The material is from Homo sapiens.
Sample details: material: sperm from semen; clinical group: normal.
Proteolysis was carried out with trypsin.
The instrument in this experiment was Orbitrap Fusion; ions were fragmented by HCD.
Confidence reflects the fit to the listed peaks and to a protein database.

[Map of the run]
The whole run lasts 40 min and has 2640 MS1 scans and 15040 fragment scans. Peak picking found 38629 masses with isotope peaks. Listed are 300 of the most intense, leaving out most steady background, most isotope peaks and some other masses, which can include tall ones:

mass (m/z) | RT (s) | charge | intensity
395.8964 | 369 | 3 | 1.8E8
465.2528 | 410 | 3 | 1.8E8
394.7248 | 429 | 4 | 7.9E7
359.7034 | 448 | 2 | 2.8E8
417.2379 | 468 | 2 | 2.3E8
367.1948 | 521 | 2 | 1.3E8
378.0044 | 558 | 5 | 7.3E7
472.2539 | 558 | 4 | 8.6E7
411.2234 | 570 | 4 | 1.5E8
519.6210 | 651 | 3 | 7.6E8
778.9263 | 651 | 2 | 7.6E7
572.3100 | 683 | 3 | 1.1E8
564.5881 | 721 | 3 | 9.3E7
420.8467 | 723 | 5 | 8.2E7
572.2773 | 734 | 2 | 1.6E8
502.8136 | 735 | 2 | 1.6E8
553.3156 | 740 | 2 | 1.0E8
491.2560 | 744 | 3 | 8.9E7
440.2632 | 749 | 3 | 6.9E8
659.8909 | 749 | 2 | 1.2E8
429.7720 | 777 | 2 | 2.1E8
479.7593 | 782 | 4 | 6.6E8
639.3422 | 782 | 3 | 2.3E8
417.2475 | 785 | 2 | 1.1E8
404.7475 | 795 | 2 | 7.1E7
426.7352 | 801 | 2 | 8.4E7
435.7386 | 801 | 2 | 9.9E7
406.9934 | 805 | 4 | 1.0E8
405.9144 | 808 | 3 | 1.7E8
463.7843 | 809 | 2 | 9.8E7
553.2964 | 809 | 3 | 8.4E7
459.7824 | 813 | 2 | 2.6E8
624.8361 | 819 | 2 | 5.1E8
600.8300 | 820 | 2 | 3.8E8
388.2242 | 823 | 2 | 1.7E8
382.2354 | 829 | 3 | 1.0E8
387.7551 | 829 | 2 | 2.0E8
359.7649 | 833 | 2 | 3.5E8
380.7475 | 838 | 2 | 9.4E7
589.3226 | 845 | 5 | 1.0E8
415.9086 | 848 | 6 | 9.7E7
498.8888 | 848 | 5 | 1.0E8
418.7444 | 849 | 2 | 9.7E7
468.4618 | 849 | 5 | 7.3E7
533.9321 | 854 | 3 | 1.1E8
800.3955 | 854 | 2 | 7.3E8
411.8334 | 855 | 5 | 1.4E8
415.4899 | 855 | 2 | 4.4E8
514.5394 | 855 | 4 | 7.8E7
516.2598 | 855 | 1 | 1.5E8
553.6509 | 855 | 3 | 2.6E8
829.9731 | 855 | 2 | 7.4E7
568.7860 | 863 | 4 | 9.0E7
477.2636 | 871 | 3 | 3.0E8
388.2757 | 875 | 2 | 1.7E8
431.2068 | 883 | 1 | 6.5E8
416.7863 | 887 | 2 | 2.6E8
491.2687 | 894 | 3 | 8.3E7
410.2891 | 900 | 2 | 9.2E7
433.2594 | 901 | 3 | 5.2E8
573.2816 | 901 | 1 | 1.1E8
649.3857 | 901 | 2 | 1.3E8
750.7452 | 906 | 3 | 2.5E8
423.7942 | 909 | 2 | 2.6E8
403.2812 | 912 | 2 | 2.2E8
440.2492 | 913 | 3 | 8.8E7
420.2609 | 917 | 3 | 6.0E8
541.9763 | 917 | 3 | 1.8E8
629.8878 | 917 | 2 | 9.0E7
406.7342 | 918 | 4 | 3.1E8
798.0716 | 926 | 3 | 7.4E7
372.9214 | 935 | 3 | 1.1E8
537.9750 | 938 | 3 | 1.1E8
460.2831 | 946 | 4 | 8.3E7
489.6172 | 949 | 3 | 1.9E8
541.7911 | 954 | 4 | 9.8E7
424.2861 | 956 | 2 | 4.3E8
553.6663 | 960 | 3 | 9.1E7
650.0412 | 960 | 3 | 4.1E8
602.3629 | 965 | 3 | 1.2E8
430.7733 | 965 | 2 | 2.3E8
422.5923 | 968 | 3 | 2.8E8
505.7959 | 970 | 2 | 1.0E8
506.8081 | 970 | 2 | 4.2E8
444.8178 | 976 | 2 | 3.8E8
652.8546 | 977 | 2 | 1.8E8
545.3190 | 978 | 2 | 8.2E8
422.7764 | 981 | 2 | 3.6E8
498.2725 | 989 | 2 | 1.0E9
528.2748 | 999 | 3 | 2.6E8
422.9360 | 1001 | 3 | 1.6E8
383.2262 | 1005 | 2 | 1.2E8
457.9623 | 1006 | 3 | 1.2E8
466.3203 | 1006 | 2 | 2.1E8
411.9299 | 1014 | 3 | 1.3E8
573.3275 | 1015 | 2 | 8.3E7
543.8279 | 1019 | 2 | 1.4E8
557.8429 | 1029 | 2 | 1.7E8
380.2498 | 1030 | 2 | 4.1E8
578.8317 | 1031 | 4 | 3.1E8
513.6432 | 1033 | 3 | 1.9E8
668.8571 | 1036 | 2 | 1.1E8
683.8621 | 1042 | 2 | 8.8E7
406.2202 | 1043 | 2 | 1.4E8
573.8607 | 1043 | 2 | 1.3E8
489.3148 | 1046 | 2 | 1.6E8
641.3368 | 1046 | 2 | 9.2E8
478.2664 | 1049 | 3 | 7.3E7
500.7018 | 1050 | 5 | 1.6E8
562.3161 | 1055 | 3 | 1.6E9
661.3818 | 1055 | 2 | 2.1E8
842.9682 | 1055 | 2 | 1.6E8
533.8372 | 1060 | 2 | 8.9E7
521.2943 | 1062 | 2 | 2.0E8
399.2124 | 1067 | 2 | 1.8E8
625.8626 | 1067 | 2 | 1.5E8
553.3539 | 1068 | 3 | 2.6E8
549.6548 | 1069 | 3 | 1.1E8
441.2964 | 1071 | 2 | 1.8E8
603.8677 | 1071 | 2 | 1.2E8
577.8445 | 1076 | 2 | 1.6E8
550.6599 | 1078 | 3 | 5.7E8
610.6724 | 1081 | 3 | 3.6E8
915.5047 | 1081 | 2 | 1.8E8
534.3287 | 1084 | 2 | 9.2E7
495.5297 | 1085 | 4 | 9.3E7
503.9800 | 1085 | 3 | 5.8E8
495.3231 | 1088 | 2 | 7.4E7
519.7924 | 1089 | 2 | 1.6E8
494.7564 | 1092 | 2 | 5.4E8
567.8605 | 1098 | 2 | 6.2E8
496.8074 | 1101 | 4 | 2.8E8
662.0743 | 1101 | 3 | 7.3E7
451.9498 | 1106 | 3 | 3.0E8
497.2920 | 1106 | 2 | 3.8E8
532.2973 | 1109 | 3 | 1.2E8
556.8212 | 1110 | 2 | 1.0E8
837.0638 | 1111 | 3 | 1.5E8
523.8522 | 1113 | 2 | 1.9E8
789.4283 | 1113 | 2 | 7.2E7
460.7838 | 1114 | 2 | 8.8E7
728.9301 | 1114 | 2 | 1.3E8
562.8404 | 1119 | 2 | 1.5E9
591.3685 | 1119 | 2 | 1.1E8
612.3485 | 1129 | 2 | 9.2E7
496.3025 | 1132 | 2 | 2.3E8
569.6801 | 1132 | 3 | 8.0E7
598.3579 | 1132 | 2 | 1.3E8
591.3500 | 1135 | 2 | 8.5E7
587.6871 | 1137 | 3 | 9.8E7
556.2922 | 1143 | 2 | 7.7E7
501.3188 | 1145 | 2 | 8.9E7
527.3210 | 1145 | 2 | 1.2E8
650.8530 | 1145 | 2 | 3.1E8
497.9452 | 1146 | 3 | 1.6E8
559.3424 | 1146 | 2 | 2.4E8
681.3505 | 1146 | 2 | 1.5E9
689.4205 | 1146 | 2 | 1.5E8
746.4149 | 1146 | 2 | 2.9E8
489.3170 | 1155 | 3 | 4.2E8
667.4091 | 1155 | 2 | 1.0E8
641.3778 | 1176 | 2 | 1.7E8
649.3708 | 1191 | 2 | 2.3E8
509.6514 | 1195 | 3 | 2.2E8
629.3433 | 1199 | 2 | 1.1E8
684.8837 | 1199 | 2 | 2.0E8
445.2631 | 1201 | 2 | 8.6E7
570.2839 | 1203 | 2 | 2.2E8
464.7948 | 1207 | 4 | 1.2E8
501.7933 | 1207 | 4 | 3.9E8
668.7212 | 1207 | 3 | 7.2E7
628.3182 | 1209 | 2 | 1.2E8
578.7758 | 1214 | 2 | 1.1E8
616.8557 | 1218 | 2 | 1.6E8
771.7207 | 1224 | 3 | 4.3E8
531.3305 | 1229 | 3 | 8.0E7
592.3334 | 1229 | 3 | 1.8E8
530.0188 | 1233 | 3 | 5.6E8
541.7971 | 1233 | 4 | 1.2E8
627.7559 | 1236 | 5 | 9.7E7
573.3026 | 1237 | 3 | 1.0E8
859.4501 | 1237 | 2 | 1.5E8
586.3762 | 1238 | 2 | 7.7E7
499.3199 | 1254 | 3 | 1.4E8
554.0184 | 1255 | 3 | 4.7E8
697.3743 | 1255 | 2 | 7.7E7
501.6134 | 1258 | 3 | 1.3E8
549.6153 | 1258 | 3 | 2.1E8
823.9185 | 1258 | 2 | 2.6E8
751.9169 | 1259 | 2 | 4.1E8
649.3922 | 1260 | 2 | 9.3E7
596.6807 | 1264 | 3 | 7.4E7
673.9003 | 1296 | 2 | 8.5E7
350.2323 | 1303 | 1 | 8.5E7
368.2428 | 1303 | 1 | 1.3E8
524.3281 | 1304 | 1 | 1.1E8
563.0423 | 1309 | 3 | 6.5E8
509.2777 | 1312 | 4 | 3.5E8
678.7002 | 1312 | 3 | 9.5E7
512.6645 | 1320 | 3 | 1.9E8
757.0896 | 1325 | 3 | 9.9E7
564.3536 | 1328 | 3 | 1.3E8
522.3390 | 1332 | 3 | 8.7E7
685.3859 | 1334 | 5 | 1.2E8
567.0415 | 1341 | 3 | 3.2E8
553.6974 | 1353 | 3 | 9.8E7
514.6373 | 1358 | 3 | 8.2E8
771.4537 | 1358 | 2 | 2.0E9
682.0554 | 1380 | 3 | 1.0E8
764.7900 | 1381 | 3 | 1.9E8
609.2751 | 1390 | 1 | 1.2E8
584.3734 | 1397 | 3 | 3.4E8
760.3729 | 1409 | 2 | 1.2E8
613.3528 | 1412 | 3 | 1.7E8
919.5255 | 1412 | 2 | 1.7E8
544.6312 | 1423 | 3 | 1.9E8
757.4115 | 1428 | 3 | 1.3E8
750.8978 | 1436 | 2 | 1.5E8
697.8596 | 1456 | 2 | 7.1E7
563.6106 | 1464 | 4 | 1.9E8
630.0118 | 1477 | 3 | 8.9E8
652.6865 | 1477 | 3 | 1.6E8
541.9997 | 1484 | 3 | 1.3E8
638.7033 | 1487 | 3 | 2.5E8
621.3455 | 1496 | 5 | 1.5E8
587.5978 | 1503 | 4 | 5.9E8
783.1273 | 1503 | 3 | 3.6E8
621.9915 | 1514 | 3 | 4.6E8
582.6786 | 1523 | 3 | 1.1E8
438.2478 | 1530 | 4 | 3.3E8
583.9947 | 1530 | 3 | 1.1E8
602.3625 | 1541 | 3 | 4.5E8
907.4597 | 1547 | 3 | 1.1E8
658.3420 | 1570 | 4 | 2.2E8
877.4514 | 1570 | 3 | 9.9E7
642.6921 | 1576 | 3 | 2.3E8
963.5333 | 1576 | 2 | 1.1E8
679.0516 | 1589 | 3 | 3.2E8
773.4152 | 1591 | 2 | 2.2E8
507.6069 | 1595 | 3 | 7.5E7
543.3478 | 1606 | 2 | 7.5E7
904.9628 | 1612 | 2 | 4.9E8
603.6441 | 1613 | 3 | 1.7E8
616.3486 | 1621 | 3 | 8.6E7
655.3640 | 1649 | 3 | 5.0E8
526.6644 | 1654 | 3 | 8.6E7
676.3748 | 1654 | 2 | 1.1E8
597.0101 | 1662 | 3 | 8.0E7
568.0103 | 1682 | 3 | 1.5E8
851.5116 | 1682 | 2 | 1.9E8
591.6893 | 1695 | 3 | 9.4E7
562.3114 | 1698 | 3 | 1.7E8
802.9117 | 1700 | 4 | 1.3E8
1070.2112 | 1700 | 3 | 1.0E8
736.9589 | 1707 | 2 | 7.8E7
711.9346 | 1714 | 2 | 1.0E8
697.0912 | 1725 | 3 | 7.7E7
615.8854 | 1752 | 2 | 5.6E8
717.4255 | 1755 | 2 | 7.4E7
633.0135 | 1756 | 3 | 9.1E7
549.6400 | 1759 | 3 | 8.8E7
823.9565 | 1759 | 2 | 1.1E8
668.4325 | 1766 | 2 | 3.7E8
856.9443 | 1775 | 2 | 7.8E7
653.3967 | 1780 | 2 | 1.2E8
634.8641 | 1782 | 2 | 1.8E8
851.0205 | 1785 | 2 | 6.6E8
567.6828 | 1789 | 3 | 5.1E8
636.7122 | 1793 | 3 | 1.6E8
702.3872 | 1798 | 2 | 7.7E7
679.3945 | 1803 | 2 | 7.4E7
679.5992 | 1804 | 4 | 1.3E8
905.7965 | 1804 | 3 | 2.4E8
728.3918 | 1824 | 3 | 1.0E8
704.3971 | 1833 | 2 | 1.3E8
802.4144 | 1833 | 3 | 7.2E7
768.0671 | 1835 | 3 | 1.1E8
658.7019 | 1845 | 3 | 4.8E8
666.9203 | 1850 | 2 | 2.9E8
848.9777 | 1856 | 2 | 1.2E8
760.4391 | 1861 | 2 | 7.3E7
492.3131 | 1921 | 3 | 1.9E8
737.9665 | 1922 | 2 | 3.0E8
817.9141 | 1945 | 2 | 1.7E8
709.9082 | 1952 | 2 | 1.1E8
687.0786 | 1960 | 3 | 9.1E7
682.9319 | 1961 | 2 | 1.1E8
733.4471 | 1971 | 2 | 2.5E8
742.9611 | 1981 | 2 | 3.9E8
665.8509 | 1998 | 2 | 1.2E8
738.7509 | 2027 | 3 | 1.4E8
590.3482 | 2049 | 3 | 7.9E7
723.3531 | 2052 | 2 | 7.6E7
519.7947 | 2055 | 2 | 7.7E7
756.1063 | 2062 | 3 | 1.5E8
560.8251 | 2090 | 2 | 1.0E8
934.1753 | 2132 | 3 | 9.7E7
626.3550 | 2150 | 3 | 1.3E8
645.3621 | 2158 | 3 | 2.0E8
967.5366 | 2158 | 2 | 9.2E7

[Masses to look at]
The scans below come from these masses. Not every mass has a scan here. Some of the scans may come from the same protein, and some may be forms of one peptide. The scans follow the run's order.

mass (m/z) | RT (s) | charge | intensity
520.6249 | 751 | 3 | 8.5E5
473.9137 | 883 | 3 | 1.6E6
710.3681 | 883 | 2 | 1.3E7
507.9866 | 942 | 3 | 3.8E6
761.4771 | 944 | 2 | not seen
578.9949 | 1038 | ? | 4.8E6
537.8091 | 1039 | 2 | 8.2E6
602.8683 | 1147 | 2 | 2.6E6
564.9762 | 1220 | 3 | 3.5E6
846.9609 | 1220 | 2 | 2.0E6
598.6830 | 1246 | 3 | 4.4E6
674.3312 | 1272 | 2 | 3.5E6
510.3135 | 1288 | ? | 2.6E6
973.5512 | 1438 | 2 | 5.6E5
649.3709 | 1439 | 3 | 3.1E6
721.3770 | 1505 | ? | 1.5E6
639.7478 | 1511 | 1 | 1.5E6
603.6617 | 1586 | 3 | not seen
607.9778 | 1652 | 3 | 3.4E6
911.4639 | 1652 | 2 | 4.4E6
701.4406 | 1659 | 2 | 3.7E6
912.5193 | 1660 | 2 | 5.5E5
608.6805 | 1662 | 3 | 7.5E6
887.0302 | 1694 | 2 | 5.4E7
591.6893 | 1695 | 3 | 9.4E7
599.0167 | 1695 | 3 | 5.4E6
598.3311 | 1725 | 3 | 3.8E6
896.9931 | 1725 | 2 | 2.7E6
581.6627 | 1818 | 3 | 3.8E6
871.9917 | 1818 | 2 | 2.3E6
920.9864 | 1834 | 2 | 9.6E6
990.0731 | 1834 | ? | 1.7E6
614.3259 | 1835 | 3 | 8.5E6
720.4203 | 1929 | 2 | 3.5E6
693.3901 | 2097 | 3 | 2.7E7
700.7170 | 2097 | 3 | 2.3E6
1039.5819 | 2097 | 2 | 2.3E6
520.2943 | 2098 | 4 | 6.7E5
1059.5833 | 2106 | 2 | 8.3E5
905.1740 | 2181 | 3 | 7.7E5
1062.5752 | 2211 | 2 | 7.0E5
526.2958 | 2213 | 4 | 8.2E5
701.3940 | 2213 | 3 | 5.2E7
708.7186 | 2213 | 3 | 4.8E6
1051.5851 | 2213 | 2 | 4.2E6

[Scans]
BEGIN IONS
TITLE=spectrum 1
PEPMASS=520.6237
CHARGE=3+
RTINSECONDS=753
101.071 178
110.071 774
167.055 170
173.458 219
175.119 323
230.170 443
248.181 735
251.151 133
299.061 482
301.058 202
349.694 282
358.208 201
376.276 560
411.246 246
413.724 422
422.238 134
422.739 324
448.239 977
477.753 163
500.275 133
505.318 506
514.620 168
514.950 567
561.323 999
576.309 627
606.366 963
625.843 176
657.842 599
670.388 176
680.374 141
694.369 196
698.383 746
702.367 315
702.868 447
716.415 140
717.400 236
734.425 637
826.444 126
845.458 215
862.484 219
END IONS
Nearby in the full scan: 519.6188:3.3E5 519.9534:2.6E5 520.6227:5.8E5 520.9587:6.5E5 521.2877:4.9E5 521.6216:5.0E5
Fragment annotation:
  376.276 y1
  505.318 y2
  606.366 y3
  734.425 y4
  862.484 y5
  500.275 y6++
  448.239 b1
  561.323 b2
  698.383 b3
  349.694 b3++
  826.444 b4
  413.724 b4++
  477.753 b5++
  716.415 y4-H2O
  717.400 y4-NH3
  845.458 y5-NH3
  422.739 y5-H2O++
  680.374 b3-H2O
  670.388 a3
  514.620 precursor-H2O+++
  514.950 precursor-NH3+++
  251.151 LH internal
  101.071 Imm-Q
  110.071 Imm-H
  230.170 whole tag
Peptide: (tmt)-W(diox)LHQQTEK(tmt) (highly likely)

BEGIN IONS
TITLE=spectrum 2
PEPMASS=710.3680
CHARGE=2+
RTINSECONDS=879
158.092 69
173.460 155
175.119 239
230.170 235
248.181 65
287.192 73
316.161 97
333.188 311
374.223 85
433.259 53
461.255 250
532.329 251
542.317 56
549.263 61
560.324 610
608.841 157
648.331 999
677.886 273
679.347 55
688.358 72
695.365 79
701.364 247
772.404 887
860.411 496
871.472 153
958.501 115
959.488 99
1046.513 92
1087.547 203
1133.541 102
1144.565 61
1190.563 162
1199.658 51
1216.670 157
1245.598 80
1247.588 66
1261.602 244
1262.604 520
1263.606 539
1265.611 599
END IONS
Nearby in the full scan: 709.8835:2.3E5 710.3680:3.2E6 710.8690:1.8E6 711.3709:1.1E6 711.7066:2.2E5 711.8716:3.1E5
Fragment annotation:
  175.119 y1
  333.188 y3
  549.263 y5
  648.331 y6
  860.411 y8
  959.488 y9
  1046.513 y10
  1133.541 y11
  287.192 b1
  374.223 b2
  461.255 b3
  560.324 b4
  772.404 b6
  871.472 b7
  958.501 b8
  1087.547 b9
  1144.565 b10
  158.092 y1-NH3
  316.161 y3-NH3
  542.317 b4-H2O
  433.259 a3
  532.329 a4
  701.364 precursor-H2O++
  230.170 whole tag
Peptide: (tmt)-GSSVPDVSEGTR (almost certain)

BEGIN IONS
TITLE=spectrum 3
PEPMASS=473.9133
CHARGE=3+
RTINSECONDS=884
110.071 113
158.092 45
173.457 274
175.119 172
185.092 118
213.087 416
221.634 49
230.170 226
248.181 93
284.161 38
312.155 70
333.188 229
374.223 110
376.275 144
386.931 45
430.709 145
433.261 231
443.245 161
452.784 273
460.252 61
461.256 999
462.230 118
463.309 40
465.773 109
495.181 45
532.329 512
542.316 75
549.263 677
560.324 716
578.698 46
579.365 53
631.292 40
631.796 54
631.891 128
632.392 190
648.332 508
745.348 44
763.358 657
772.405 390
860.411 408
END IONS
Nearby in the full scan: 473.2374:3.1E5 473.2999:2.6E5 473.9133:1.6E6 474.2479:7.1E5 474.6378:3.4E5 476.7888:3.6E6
Same neutral mass as scan 2, in a different charge state and at about the same time. Shared peaks include that scan's b3, b4, b6, y1, y3, y5, y6 and y8.
Fragment annotation:
  175.119 y1
  333.188 y3
  462.230 y4
  549.263 y5
  648.332 y6
  763.358 y7
  860.411 y8
  430.709 y8++
  374.223 b2
  461.256 b3
  560.324 b4
  772.405 b6
  158.092 y1-NH3
  745.348 y7-H2O
  443.245 b3-H2O
  542.316 b4-H2O
  433.261 a3
  532.329 a4
  185.092 PD-CO internal
  213.087 PD internal
  284.161 SVP internal
  312.155 VPD internal
  230.170 whole tag
Peptide: (tmt)-GSSVPDVSEGTR (almost certain)

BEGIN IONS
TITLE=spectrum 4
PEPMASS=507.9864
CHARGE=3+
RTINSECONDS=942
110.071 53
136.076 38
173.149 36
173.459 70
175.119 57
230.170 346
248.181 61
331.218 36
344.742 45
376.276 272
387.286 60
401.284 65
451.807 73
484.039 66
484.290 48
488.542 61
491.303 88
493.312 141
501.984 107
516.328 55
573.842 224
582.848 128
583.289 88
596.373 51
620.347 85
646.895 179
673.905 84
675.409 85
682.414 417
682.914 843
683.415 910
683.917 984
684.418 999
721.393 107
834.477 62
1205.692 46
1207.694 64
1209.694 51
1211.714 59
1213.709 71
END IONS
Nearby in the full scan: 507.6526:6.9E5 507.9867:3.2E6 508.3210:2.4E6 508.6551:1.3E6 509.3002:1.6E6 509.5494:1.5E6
Fragment annotation:
  376.276 y1
  491.303 y2
  620.347 y3
  721.393 y4
  834.477 y5
  596.373 y6++
  331.218 b1
  344.742 b2++
  401.284 b3++
  451.807 b4++
  516.328 b5++
  573.842 b6++
  501.984 precursor-H2O+++
  230.170 whole tag
Peptide: (tmt)-TK(tmt)LTEDK(tmt) (almost certain)

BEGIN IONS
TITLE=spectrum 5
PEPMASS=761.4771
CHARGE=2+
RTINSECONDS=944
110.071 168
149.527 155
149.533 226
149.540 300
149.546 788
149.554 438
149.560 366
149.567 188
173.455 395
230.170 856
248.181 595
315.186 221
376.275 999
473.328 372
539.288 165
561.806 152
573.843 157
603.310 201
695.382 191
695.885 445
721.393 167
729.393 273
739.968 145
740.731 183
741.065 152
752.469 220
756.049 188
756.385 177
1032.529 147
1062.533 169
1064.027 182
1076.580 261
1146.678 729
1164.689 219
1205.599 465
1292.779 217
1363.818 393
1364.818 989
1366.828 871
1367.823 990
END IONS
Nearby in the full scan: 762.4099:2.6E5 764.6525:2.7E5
Same neutral mass as scan 4, at another charge and at about the same time. The peaks in common include that scan's b6++, y1 and y4.
Fragment annotation:
  376.275 y1
  721.393 y4
  1146.678 b6
  573.843 b6++
  603.310 y3-NH3
  752.469 precursor-H2O++
  230.170 whole tag
Peptide: (tmt)-TK(tmt)LTEDK(tmt) (highly likely)

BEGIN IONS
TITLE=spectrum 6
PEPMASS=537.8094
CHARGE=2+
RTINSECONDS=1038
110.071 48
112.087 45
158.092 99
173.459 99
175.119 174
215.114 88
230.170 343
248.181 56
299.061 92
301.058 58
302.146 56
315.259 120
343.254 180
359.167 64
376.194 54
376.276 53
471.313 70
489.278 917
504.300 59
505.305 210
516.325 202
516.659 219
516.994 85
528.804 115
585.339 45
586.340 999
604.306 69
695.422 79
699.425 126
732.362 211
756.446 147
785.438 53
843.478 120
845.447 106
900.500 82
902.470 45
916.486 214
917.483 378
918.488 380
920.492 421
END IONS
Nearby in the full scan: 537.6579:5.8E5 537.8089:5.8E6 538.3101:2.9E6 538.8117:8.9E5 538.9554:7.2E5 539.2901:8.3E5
Fragment annotation:
  175.119 y1
  376.194 y4
  489.278 y5
  604.306 y6
  732.362 y7
  343.254 b1
  471.313 b2
  586.340 b3
  699.425 b4
  756.446 b5
  843.478 b6
  900.500 b7
  158.092 y1-NH3
  215.114 y2-NH3
  302.146 y3-NH3
  359.167 y4-NH3
  315.259 a1
  528.804 precursor-H2O++
  112.087 Imm-R-NH3
  230.170 whole tag
Peptide: (tmt)-IQDIGSGR (almost certain)

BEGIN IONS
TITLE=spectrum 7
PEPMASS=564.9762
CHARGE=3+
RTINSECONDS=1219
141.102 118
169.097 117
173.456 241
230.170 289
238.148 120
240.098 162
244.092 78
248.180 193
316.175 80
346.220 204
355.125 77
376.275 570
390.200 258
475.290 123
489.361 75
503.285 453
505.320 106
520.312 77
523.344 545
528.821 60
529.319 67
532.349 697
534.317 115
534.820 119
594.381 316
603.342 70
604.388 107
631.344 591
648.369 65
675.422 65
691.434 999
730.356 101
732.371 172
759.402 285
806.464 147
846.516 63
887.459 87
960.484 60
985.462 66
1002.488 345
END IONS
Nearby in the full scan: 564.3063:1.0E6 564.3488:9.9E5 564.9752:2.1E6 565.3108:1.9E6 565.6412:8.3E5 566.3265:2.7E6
Fragment annotation:
  376.275 y1
  523.344 y2
  594.381 y3
  691.434 y4
  346.220 y4++
  806.464 y5
  390.200 b1
  503.285 b2
  631.344 b3
  759.402 b4
  887.459 b5
  1002.488 b6
  985.462 b6-NH3
  475.290 a2
  141.102 PA-CO internal
  169.097 PA internal
  244.092 QD internal
  230.170 whole tag
Peptide: (tmt)-C(cam)IQQQDPAFK(tmt) (almost certain)

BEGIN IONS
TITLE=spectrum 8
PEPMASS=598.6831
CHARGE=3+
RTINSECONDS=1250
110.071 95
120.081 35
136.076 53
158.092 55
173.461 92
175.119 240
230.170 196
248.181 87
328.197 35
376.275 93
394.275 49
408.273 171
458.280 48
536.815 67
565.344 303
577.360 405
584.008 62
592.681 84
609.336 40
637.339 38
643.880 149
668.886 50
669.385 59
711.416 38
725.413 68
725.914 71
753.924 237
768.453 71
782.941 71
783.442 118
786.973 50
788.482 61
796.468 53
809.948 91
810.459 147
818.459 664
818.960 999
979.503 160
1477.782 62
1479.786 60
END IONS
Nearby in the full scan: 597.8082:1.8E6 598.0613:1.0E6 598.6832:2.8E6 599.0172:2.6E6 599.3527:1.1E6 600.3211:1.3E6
Fragment annotation:
  175.119 y1
  609.336 y5
  979.503 y8
  668.886 y9++
  458.280 b1
  408.273 b2++
  536.815 b4++
  643.880 b6++
  725.413 b7++
  753.924 b8++
  810.459 b9++
  158.092 y1-NH3
  328.197 y3-NH3
  592.681 precursor-H2O+++
  136.076 Imm-Y
  230.170 whole tag
  669.385 y9++ isotope
  725.914 b7++ isotope
Peptide: (tmt)-K(succ)K(tmt)PC(cam)ITYGLR (highly likely)

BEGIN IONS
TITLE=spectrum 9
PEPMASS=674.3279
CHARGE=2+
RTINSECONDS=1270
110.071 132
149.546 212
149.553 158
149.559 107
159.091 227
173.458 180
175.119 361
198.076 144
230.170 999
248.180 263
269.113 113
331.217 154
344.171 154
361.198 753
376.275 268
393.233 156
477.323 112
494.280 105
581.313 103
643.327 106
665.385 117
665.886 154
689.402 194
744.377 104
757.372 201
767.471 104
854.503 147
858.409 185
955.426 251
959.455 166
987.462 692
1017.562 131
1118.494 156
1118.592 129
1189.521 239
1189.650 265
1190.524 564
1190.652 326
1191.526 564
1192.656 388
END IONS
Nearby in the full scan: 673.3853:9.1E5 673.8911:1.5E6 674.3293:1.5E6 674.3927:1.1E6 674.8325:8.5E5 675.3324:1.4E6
Fragment annotation:
  175.119 y1
  361.198 y2
  955.426 y7
  393.233 b1
  643.327 b3
  757.372 b4
  987.462 b6
  344.171 y2-NH3
  159.091 Imm-W
  230.170 whole tag
Peptide: (tmt)-YSYNTEWR (almost certain)

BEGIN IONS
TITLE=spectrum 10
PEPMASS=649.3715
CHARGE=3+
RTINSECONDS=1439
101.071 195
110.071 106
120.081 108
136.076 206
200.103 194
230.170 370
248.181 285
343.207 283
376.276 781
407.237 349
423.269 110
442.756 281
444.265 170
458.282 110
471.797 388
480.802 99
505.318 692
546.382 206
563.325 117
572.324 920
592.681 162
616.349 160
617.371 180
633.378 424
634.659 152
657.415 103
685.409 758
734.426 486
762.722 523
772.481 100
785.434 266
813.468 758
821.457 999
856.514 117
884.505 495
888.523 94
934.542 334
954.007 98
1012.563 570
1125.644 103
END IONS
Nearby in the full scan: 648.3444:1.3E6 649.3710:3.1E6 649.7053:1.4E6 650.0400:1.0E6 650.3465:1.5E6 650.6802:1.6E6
Fragment annotation:
  376.276 y1
  505.318 y2
  633.378 y3
  734.426 y4
  821.457 y5
  934.542 y6
  444.265 b2
  572.324 b3
  685.409 b4
  813.468 b5
  884.505 b6
  1012.563 b7
  1125.644 b8
  616.349 y3-NH3
  657.415 a4
  856.514 a6
  200.103 QA internal
  101.071 Imm-Q
  230.170 whole tag
Peptide: (tmt)-VDQLQAQLSTQEK(tmt) (almost certain)

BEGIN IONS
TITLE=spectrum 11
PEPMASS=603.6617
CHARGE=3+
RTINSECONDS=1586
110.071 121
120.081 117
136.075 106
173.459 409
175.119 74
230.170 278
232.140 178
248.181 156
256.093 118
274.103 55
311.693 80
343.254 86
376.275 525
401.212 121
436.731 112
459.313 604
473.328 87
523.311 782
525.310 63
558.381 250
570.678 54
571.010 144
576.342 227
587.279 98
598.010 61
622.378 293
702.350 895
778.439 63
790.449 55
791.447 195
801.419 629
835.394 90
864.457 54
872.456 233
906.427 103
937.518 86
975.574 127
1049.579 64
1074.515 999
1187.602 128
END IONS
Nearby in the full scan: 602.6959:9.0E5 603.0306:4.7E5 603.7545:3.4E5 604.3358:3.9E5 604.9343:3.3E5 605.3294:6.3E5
Fragment annotation:
  376.275 y1
  523.311 y2
  622.378 y3
  311.693 y3++
  937.518 y6
  702.350 b4
  801.419 b5
  872.456 b6
  1074.515 b8
  1187.602 b9
  459.313 y2-CH4SO
  558.381 y3-CH4SO
  256.093 ASD-H2O internal
  274.103 ASD internal
  230.170 whole tag
Peptide: (tmt)-VEEDVASDLVM(ox)K(tmt) (almost certain)

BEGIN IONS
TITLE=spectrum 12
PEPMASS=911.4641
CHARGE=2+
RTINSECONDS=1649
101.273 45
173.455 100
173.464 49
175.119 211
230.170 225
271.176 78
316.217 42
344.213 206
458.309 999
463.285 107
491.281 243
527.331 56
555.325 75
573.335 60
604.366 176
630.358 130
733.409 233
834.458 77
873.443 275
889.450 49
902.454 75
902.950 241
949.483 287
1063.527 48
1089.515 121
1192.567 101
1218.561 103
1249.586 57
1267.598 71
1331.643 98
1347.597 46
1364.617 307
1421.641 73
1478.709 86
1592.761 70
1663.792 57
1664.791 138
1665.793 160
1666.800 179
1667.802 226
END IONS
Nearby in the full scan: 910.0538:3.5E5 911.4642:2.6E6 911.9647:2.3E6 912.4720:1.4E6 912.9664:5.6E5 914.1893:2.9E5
Fragment annotation:
  175.119 y1
  458.309 y4
  573.335 y5
  630.358 y6
  873.443 y8
  1089.515 y10
  1218.561 y11
  1331.643 y12
  1478.709 y13
  344.213 b1
  491.281 b2
  604.366 b3
  733.409 b4
  834.458 b5
  949.483 b6
  1063.527 b7
  1192.567 b8
  1249.586 b9
  1364.617 b10
  1421.641 b11
  271.176 y2-NH3
  1347.597 b10-NH3
  316.217 a1
  463.285 a2
  902.454 precursor-H2O++
  902.950 precursor-NH3++
  230.170 whole tag
Peptide: (tmt)-NFLETDNEGN(deam)GILR (almost certain)

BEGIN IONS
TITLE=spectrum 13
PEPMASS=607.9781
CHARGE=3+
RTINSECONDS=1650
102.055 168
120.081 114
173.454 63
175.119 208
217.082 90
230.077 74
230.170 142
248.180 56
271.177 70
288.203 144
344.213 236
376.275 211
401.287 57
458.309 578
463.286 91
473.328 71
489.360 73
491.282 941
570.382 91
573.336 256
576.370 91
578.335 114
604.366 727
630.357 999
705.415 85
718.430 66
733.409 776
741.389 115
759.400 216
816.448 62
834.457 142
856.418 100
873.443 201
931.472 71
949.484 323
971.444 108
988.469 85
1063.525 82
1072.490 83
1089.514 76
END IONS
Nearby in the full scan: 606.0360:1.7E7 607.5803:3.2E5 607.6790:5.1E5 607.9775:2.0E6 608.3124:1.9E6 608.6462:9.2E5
Same neutral mass as scan 12, at another charge and at about the same time. The peaks in common include scan 12's b6, b7, y1, y4, y5, y6, y8 and y10.
Fragment annotation:
  175.119 y1
  288.203 y2
  401.287 y3
  458.309 y4
  573.336 y5
  630.357 y6
  759.400 y7
  873.443 y8
  988.469 y9
  1089.514 y10
  344.213 b1
  491.282 b2
  604.366 b3
  733.409 b4
  834.457 b5
  949.484 b6
  1063.525 b7
  271.177 y2-NH3
  741.389 y7-H2O
  856.418 y8-NH3
  971.444 y9-NH3
  1072.490 y10-NH3
  816.448 b5-H2O
  931.472 b6-H2O
  463.286 a2
  576.370 a3
  705.415 a4
  217.082 TD internal
  230.077 DN internal
  102.055 Imm-E
  120.081 Imm-F
  230.170 whole tag
Peptide: (tmt)-NFLETDNEGN(deam)GILR (almost certain)

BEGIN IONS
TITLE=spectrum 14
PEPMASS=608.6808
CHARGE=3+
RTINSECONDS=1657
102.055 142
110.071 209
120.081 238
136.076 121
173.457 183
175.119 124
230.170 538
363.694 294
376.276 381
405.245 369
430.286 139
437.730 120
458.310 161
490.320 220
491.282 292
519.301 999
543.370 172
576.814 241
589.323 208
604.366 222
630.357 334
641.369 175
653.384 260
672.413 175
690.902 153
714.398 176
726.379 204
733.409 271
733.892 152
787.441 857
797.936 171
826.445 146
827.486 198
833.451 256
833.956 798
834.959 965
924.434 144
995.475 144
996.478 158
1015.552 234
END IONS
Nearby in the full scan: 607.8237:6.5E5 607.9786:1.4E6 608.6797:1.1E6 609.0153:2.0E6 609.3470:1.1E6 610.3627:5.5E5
Fragment annotation:
  376.276 y1
  490.320 y2
  653.384 y3
  405.245 y4++
  519.301 y6++
  576.814 y7++
  430.286 b2
  543.370 b3
  672.413 b4
  787.441 b5
  1015.552 b7
  102.055 Imm-E
  136.076 Imm-Y
  230.170 whole tag
Peptide: (tmt)-SILEDLDRYNK(tmt) (almost certain)

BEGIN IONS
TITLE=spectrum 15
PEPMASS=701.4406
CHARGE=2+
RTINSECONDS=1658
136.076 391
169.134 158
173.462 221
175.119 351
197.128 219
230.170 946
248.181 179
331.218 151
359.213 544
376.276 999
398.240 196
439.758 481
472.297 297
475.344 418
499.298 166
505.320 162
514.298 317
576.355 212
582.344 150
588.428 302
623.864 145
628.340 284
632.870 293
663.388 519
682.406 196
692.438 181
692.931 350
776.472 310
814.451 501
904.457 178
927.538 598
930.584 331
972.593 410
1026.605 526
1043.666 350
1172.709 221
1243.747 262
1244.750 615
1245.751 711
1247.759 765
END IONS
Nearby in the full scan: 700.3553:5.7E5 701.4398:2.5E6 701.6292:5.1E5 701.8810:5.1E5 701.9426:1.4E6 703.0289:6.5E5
Fragment annotation:
  376.276 y1
  475.344 y2
  588.428 y3
  930.584 y6
  1043.666 y7
  359.213 b1
  472.297 b2
  814.451 b5
  927.538 b6
  1026.605 b7
  331.218 a1
  692.438 precursor-H2O++
  692.931 precursor-NH3++
  230.170 whole tag
Peptide: (tmt)-EINDLLVK(tmt) (almost certain)

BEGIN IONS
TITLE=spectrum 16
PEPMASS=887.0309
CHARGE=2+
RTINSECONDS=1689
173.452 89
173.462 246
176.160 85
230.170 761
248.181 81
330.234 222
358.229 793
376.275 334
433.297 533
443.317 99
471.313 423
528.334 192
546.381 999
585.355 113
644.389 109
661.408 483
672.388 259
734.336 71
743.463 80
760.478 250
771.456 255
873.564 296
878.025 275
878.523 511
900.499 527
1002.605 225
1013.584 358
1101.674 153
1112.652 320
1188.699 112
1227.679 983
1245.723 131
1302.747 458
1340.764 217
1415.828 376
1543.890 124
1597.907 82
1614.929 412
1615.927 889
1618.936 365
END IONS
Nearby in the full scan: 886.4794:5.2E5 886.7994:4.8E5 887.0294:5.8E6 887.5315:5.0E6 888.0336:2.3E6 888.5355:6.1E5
Fragment annotation:
  376.275 y1
  433.297 y2
  546.381 y3
  661.408 y4
  760.478 y5
  873.564 y6
  1002.605 y7
  1101.674 y8
  1188.699 y9
  1245.723 y10
  1302.747 y11
  1415.828 y12
  358.229 b1
  471.313 b2
  528.334 b3
  585.355 b4
  672.388 b5
  771.456 b6
  900.499 b7
  1013.584 b8
  1112.652 b9
  1227.679 b10
  1340.764 b11
  330.234 a1
  443.317 a2
  644.389 a5
  743.463 a6
  878.025 precursor-H2O++
  878.523 precursor-NH3++
  230.170 whole tag
Peptide: (tmt)-QLGGSVELVDIGK(tmt) (almost certain)

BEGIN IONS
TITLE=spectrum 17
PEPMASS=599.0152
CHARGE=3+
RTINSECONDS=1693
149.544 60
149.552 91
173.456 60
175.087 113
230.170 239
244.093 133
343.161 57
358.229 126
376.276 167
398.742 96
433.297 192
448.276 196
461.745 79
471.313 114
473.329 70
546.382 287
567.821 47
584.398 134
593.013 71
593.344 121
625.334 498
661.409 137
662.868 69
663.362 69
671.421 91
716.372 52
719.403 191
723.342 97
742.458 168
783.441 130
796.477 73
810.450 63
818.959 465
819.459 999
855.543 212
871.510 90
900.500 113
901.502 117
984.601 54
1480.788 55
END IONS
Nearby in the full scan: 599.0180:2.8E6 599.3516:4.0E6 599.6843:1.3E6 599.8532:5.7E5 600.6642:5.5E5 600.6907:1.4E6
Fragment annotation: nothing assigned
Peptide: no confident match

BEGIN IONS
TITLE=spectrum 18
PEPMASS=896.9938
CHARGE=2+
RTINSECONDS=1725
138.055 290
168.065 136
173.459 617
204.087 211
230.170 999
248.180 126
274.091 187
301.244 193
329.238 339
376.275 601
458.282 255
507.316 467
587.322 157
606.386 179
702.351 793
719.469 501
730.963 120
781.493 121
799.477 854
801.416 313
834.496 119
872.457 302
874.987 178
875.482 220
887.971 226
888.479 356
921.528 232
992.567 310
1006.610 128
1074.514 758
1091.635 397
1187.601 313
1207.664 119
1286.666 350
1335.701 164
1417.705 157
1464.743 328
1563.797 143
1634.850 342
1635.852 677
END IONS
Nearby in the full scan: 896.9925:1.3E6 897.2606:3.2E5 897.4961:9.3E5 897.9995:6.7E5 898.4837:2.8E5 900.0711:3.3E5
Compared with scan 11, the neutral mass is about 15.99 Da lighter. Shared peaks include scan 11's b4, b5, b6, b8, b9 and y1. Shifted by that mass: that scan's y2 to 507.316, y3 to 606.386, y6 to 921.528.
Fragment annotation:
  376.275 y1
  507.316 y2
  606.386 y3
  719.469 y4
  834.496 y5
  921.528 y6
  992.567 y7
  1091.635 y8
  1335.701 y10
  1464.743 y11
  329.238 b1
  458.282 b2
  587.322 b3
  702.351 b4
  801.416 b5
  872.457 b6
  1074.514 b8
  1187.601 b9
  1286.666 b10
  1417.705 b11
  301.244 a1
  888.479 precursor-NH3++
  230.170 whole tag
Peptide: (tmt)-VEEDVASDLVMK(tmt) (almost certain)

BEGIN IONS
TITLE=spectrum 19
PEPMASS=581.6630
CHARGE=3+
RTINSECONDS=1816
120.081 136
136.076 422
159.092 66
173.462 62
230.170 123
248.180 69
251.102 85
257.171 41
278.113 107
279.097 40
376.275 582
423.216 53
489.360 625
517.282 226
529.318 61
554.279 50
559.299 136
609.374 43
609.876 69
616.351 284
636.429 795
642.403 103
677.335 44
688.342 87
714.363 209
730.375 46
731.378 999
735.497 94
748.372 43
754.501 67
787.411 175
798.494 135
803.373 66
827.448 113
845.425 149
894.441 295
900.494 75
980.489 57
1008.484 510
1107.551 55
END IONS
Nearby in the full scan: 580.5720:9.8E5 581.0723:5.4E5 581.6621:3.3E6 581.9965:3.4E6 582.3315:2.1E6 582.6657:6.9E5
Fragment annotation:
  376.275 y1
  489.360 y2
  636.429 y3
  735.497 y4
  517.282 b3
  616.351 b4
  731.378 b5
  894.441 b6
  1008.484 b7
  1107.551 b8
  980.489 a7
  251.102 DY-CO internal
  278.113 YN internal
  279.097 DY internal
  120.081 Imm-F
  136.076 Imm-Y
  230.170 whole tag
Peptide: (tmt)-DTAVDYNVFLK(tmt) (almost certain)

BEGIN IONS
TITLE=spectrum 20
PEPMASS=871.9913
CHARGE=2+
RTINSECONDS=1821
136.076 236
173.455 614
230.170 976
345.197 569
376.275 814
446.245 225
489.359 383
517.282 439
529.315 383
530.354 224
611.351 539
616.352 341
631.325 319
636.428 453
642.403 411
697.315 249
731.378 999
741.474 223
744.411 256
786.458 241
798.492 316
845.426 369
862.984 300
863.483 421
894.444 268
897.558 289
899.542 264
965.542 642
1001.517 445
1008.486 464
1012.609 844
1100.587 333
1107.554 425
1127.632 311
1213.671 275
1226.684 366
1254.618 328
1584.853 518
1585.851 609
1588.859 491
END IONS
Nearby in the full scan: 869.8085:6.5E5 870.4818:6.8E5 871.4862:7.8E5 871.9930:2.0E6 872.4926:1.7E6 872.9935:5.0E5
Same neutral mass as scan 19, in a different charge state and at about the same time. The peaks in common include that scan's b4, b5, b6, b7, b8, y1, y2 and y3.
Fragment annotation:
  376.275 y1
  489.359 y2
  636.428 y3
  1012.609 y6
  1127.632 y7
  345.197 b1
  446.245 b2
  517.282 b3
  616.352 b4
  731.378 b5
  894.444 b6
  1008.486 b7
  1107.554 b8
  1254.618 b9
  862.984 precursor-H2O++
  863.483 precursor-NH3++
  136.076 Imm-Y
  230.170 whole tag
Peptide: (tmt)-DTAVDYNVFLK(tmt) (almost certain)

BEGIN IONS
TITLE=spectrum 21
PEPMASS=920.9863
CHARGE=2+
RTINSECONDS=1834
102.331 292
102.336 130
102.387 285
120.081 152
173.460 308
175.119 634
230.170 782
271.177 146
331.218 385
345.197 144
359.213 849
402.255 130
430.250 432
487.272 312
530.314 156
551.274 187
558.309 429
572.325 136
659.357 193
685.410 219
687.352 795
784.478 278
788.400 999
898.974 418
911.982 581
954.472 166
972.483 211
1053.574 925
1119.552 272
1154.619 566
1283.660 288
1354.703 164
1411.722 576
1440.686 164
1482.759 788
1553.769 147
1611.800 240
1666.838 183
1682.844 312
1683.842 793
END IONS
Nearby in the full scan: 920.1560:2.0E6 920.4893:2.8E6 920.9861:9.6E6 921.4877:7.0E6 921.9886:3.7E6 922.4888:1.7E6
Fragment annotation:
  175.119 y1
  1053.574 y9
  1154.619 y10
  1283.660 y11
  1354.703 y12
  1411.722 y13
  1482.759 y14
  359.213 b1
  430.250 b2
  487.272 b3
  558.309 b4
  687.352 b5
  788.400 b6
  972.483 b8
  1119.552 b9
  1440.686 b12
  1553.769 b13
  271.177 y2-NH3
  954.472 b8-H2O
  331.218 a1
  402.255 a2
  530.314 a4
  659.357 a5
  911.982 precursor-H2O++
  120.081 Imm-F
  230.170 whole tag
Peptide: (tmt)-EAGAETPSFYSALLR (almost certain)

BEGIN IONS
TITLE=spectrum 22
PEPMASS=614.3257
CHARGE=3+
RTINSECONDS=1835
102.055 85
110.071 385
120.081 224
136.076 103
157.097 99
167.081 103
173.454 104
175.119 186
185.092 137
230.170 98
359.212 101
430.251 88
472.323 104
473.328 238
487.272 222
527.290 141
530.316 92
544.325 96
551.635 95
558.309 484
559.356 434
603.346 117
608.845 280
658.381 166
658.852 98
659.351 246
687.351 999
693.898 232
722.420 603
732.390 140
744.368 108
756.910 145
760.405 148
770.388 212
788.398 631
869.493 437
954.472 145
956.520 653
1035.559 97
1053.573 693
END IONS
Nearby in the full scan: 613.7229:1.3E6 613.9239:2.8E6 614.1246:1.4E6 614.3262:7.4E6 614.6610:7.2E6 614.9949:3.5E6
Same neutral mass as scan 21, at another charge and at about the same time. Shared peaks include that scan's b1, b2, b3, b4, b5, b6, y1 and y9.
Fragment annotation:
  175.119 y1
  472.323 y4
  559.356 y5
  722.420 y6
  869.493 y7
  956.520 y8
  1053.573 y9
  527.290 y9++
  359.212 b1
  430.251 b2
  487.272 b3
  558.309 b4
  687.351 b5
  788.398 b6
  1035.559 y9-H2O
  770.388 b6-H2O
  954.472 b8-H2O
  530.316 a4
  659.351 a5
  760.405 a6
  157.097 PS-CO internal
  167.081 PS-H2O internal
  185.092 PS internal
  102.055 Imm-E
  120.081 Imm-F
  136.076 Imm-Y
  230.170 whole tag
Peptide: (tmt)-EAGAETPSFYSALLR (almost certain)

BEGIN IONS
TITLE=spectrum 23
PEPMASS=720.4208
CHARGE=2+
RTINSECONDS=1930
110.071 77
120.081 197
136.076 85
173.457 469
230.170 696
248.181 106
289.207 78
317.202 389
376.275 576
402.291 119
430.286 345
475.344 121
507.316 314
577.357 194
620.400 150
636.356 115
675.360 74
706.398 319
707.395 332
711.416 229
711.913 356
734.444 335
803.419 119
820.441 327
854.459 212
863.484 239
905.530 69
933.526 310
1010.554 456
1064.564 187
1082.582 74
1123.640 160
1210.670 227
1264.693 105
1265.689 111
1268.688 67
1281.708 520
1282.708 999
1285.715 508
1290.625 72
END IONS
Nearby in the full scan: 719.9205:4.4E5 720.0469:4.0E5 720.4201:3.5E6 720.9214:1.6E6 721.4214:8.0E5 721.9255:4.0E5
Fragment annotation:
  376.275 y1
  507.316 y2
  620.400 y3
  734.444 y4
  863.484 y5
  1010.554 y6
  1123.640 y7
  317.202 b1
  430.286 b2
  577.357 b3
  706.398 b4
  820.441 b5
  933.526 b6
  1064.564 b7
  803.419 b5-NH3
  289.207 a1
  402.291 a2
  905.530 a6
  711.416 precursor-H2O++
  711.913 precursor-NH3++
  120.081 Imm-F
  230.170 whole tag
Peptide: (tmt)-SIFENLMK(tmt) (almost certain)

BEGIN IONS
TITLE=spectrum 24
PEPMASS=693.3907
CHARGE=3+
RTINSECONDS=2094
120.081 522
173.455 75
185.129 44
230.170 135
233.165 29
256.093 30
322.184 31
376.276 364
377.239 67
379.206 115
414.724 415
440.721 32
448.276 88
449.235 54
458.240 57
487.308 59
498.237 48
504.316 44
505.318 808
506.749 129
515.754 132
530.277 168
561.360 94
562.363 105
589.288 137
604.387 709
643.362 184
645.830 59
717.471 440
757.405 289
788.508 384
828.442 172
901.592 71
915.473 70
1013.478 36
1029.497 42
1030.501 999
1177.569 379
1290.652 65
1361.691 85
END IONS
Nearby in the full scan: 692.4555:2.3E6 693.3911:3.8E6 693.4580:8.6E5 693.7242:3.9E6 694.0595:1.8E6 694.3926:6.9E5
Fragment annotation:
  376.276 y1
  505.318 y2
  604.387 y3
  717.471 y4
  788.508 y5
  901.592 y6
  530.277 b3
  643.362 b4
  757.405 b5
  828.442 b6
  915.473 b7
  1030.501 b8
  1177.569 b9
  1290.652 b10
  1361.691 b11
  487.308 y2-H2O
  1013.478 b8-NH3
  185.129 LA internal
  120.081 Imm-F
  230.170 whole tag
Peptide: (tmt)-QGDINASDFLALVEK(tmt) (almost certain)

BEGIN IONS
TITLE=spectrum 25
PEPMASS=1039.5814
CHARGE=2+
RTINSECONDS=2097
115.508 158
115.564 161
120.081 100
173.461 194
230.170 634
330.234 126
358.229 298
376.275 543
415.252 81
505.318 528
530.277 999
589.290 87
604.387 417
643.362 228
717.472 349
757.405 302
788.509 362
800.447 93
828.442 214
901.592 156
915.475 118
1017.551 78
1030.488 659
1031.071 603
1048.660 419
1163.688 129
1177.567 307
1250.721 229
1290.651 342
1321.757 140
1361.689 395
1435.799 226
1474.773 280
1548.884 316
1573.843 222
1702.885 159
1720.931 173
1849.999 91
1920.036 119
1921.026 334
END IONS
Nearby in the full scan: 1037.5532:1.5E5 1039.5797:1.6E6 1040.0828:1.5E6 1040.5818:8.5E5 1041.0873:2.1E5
Same neutral mass as scan 24, in a different charge state and at about the same time. The peaks in common include scan 24's b10, b11, y1, y2, y3, y4, y5 and y6.
Fragment annotation:
  376.275 y1
  505.318 y2
  604.387 y3
  717.472 y4
  788.509 y5
  901.592 y6
  1048.660 y7
  1163.688 y8
  1250.721 y9
  1321.757 y10
  1435.799 y11
  1548.884 y12
  1720.931 y14
  358.229 b1
  415.252 b2
  530.277 b3
  643.362 b4
  757.405 b5
  828.442 b6
  915.475 b7
  1177.567 b9
  1290.651 b10
  1361.689 b11
  1474.773 b12
  1573.843 b13
  1702.885 b14
  330.234 a1
  800.447 a6
  1031.071 precursor-NH3++
  120.081 Imm-F
  230.170 whole tag
Peptide: (tmt)-QGDINASDFLALVEK(tmt) (almost certain)

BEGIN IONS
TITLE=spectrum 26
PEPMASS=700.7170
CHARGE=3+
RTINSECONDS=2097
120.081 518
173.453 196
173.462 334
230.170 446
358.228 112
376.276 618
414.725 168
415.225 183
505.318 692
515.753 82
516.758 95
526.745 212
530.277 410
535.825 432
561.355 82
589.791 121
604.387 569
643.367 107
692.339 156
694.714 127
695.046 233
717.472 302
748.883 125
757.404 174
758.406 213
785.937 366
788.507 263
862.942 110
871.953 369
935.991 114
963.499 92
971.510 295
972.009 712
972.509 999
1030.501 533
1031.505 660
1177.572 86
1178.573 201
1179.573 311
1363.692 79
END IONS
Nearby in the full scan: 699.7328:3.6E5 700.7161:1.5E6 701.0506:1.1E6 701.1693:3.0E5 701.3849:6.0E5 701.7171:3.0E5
Fragment annotation: nothing assigned
Peptide: no peptide assigned

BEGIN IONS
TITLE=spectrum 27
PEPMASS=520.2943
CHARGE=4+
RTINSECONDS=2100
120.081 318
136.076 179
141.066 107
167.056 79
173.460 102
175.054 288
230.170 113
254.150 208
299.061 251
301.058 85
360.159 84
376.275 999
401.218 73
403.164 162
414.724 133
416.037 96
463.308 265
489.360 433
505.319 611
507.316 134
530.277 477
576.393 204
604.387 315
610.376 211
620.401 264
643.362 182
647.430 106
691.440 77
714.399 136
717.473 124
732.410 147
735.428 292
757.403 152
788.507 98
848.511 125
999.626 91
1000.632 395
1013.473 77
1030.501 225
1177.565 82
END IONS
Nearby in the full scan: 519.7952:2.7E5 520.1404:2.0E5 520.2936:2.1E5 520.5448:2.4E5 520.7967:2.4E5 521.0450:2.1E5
Same neutral mass as scan 25, in a different charge state and at about the same time. Shared peaks include scan 25's b4, b5, b9, y1, y2, y3, y4 and y5.
Fragment annotation:
  376.275 y1
  505.319 y2
  604.387 y3
  717.473 y4
  788.507 y5
  530.277 b3
  643.362 b4
  757.403 b5
  1030.501 b8
  1177.565 b9
  1013.473 b8-NH3
  120.081 Imm-F
  230.170 whole tag
Peptide: (tmt)-QGDINASDFLALVEK(tmt) (almost certain)

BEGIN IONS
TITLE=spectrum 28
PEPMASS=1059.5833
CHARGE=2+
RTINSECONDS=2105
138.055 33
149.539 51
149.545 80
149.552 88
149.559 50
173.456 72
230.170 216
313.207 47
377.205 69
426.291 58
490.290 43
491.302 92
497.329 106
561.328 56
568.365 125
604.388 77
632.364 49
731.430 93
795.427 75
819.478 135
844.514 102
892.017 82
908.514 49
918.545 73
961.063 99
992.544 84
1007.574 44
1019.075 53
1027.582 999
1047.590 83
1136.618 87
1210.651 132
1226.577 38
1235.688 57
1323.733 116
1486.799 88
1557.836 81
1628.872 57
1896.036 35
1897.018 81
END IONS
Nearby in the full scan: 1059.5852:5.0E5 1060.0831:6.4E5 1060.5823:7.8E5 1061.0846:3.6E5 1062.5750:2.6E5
Fragment annotation:
  491.302 y2
  604.388 y3
  819.478 y5
  918.545 y6
  1047.590 y7
  1210.651 y8
  1323.733 y9
  1486.799 y10
  1557.836 y11
  1628.872 y12
  377.205 b1
  490.290 b2
  561.328 b3
  632.364 b4
  795.427 b5
  908.514 b6
  426.291 b2-CH4SO
  497.329 b3-CH4SO
  568.365 b4-CH4SO
  731.430 b5-CH4SO
  844.514 b6-CH4SO
  1007.574 b7-CH4SO
  1136.618 b8-CH4SO
  1235.688 b9-CH4SO
  1027.582 precursor-CH4SO++
  230.170 whole tag
Peptide: (tmt)-M(ox)LAAYLYEVSQLK(tmt)D (almost certain)

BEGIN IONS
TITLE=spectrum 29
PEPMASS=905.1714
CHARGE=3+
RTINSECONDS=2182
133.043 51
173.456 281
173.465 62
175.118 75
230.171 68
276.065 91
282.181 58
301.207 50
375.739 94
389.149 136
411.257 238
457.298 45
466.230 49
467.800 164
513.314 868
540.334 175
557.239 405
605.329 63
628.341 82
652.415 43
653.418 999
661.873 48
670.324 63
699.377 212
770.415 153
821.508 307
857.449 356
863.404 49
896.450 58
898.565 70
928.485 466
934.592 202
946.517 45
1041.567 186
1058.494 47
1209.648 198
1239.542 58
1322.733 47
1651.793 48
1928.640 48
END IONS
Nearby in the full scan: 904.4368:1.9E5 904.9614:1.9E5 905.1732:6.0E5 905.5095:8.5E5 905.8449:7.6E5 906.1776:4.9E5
Fragment annotation: nothing assigned
Peptide: unassigned

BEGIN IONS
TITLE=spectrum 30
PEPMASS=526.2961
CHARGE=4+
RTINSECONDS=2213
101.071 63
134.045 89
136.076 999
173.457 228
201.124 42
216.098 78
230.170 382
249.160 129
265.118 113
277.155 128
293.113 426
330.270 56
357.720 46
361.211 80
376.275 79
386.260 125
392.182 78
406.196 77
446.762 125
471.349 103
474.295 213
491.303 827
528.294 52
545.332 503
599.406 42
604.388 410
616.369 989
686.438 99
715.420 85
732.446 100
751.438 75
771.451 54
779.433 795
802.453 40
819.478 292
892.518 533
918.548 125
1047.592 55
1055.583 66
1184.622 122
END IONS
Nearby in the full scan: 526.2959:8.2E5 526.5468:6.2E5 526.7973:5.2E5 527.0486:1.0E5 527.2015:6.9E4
Compared with scan 28, this peptide measures about 16.00 Da lighter. The peaks in common include that scan's y2, y3, y5, y6 and y7. Moved by the same mass: that scan's b1 to 361.211, b2 to 474.295, b3 to 545.332, b4 to 616.369, b5 to 779.433.
Fragment annotation:
  134.045 y1
  491.303 y2
  604.388 y3
  732.446 y4
  819.478 y5
  918.548 y6
  1047.592 y7
  361.211 b1
  474.295 b2
  545.332 b3
  616.369 b4
  779.433 b5
  892.518 b6
  1055.583 b7
  1184.622 b8
  715.420 y4-NH3
  357.720 y4-H2O++
  802.453 y5-NH3
  751.438 a5
  216.098 SQ internal
  249.160 YL-CO internal
  265.118 YE-CO internal
  277.155 YL internal
  293.113 YE internal
  392.182 YEV internal
  406.196 LYE internal
  471.349 LK(tmt) internal
  599.406 QLK(tmt) internal
  686.438 SQLK(tmt) internal
  101.071 Imm-Q
  136.076 Imm-Y
  230.170 whole tag
Peptide: (tmt)-MLAAYLYEVSQLK(tmt)D (almost certain)

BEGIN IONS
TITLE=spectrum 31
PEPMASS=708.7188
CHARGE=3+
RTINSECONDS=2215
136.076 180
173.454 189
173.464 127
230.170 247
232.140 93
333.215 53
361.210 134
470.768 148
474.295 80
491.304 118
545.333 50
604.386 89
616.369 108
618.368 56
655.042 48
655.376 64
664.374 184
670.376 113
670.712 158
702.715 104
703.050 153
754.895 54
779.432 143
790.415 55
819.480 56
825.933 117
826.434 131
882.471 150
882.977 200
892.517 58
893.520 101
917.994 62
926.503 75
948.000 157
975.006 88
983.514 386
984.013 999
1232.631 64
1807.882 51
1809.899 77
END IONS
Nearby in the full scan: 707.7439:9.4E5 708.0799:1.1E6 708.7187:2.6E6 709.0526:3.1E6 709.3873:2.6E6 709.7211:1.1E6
Relative to scan 30, the neutral mass is about 21.98 Da heavier. Recurring here: scan 30's b2, b3, b4, b5, b6, y2, y3 and y5.
Fragment annotation:
  491.304 y2
  604.386 y3
  819.480 y5
  1232.631 y8
  754.895 y10++
  790.415 y11++
  825.933 y12++
  882.471 y13++
  361.210 b1
  474.295 b2
  545.333 b3
  616.369 b4
  779.432 b5
  892.517 b6
  333.215 a1
  702.715 precursor-H2O+++
  703.050 precursor-NH3+++
  136.076 Imm-Y
  230.170 whole tag
  826.434 y12++ isotope
  882.977 y13++ isotope
Peptide: (tmt)-MLAAYLYEVSQLK(tmt)D, carrying a sodium ion in place of a proton (+21.982 Da) at an undetermined site (highly likely)

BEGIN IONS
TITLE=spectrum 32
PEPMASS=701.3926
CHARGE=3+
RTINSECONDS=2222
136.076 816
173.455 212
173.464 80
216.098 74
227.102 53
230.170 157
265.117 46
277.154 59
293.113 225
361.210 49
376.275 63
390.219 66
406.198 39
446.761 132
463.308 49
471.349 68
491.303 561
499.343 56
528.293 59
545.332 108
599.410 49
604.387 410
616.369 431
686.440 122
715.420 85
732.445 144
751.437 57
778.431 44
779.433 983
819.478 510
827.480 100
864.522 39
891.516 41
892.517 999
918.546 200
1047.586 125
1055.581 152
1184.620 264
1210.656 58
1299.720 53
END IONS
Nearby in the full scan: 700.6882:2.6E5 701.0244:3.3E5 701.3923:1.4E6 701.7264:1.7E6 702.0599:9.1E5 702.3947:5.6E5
Same neutral mass as scan 30, in a different charge state and at about the same time. Shared peaks include that scan's b7, b8, y2, y3, y4, y5, y6 and y7.
Fragment annotation:
  491.303 y2
  604.387 y3
  732.445 y4
  819.478 y5
  918.546 y6
  1047.586 y7
  1210.656 y8
  361.210 b1
  545.332 b3
  616.369 b4
  779.433 b5
  892.517 b6
  1055.581 b7
  1184.620 b8
  715.420 y4-NH3
  751.437 a5
  864.522 a6
  216.098 SQ internal
  265.117 YE-CO internal
  277.154 YL internal
  293.113 YE internal
  406.198 LYE internal
  471.349 LK(tmt) internal
  599.410 QLK(tmt) internal
  686.440 SQLK(tmt) internal
  136.076 Imm-Y
  230.170 whole tag
Peptide: (tmt)-MLAAYLYEVSQLK(tmt)D (almost certain)

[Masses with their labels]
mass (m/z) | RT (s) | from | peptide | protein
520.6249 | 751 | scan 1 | (tmt)-W(diox)LHQQTEK(tmt) | UGGT1
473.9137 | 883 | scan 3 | (tmt)-GSSVPDVSEGTR | EFCAB6
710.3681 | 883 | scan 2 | (tmt)-GSSVPDVSEGTR | EFCAB6
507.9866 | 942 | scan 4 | (tmt)-TK(tmt)LTEDK(tmt) | EFCAB6
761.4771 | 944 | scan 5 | (tmt)-TK(tmt)LTEDK(tmt) | EFCAB6
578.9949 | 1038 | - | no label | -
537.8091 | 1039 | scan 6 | (tmt)-IQDIGSGR | EFCAB6
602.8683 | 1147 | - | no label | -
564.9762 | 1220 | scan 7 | (tmt)-C(cam)IQQQDPAFK(tmt) | EFCAB6
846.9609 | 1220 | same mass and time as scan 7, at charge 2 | (tmt)-C(cam)IQQQDPAFK(tmt) | EFCAB6
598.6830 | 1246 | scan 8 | (tmt)-K(succ)K(tmt)PC(cam)ITYGLR | CNDP2
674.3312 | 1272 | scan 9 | (tmt)-YSYNTEWR | TMEM43
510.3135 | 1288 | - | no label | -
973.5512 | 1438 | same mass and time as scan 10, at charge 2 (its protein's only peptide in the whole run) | (tmt)-VDQLQAQLSTQEK(tmt) | CALCOCO2 (rests on one peptide)
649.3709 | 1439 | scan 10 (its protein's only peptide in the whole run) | (tmt)-VDQLQAQLSTQEK(tmt) | CALCOCO2 (rests on one peptide)
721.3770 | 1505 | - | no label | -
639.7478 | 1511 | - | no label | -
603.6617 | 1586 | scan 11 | (tmt)-VEEDVASDLVM(ox)K(tmt) | UGGT1
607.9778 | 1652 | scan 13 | (tmt)-NFLETDNEGN(deam)GILR | EFCAB6
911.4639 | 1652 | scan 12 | (tmt)-NFLETDNEGN(deam)GILR | EFCAB6
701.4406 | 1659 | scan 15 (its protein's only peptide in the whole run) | (tmt)-EINDLLVK(tmt) | BBOF1 (rests on one peptide)
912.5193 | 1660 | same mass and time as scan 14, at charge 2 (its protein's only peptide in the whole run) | (tmt)-SILEDLDRYNK(tmt) | CFAP61 (rests on one peptide)
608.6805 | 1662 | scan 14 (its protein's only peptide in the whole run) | (tmt)-SILEDLDRYNK(tmt) | CFAP61 (rests on one peptide)
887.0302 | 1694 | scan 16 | (tmt)-QLGGSVELVDIGK(tmt) | CNDP2
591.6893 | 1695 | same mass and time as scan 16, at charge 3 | (tmt)-QLGGSVELVDIGK(tmt) | CNDP2
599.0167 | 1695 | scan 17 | no label | -
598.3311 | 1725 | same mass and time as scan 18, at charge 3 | (tmt)-VEEDVASDLVMK(tmt) | UGGT1
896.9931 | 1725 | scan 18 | (tmt)-VEEDVASDLVMK(tmt) | UGGT1
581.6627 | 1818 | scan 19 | (tmt)-DTAVDYNVFLK(tmt) | EFCAB6
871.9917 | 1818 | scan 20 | (tmt)-DTAVDYNVFLK(tmt) | EFCAB6
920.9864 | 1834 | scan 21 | (tmt)-EAGAETPSFYSALLR | EFCAB6
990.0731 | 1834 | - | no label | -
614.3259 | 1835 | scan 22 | (tmt)-EAGAETPSFYSALLR | EFCAB6
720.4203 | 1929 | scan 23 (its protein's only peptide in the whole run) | (tmt)-SIFENLMK(tmt) | MTMR2 (rests on one peptide)
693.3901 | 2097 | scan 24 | (tmt)-QGDINASDFLALVEK(tmt) | EFCAB6
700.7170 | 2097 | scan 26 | no label | -
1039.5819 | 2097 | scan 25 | (tmt)-QGDINASDFLALVEK(tmt) | EFCAB6
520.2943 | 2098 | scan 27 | (tmt)-QGDINASDFLALVEK(tmt) | EFCAB6
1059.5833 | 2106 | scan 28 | (tmt)-M(ox)LAAYLYEVSQLK(tmt)D | CNDP2
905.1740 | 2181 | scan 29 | no label | -
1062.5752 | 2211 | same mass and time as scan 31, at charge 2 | (tmt)-MLAAYLYEVSQLK(tmt)D with a sodium ion in place of a proton (+21.982 Da); the site is not settled | CNDP2
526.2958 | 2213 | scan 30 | (tmt)-MLAAYLYEVSQLK(tmt)D | CNDP2
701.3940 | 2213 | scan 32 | (tmt)-MLAAYLYEVSQLK(tmt)D | CNDP2
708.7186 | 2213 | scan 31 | (tmt)-MLAAYLYEVSQLK(tmt)D + a sodium ion in place of a proton (+21.982 Da) (site open) | CNDP2
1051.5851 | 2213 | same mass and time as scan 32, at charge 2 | (tmt)-MLAAYLYEVSQLK(tmt)D | CNDP2

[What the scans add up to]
- Scans 1, 11 and 18: 2 peptides of UDP-glucose:glycoprotein glucosyltransferase 1 (UGGT1, Q9NYU2). These scans cover residues 938-949 and 1324-1331 of its 1555 residues.
- Scans 2, 3, 4, 5, 6, 7, 12, 13, 19, 20, 21, 22, 24, 25 and 27: 8 peptides of EF-hand calcium-binding domain-containing protein 6 (EFCAB6, Q5THR3). These scans cover residues 225-235, 552-559, 606-612, 631-640, 855-868, 1261-1272, 1340-1354 and 1413-1427 of its 1501 residues.
- Scans 8, 16, 28, 30, 31 and 32: 3 peptides of Cytosolic non-specific dipeptidase (CNDP2, Q96KP4). These scans cover residues 54-66, 202-211 and 462-475 of its 475 residues.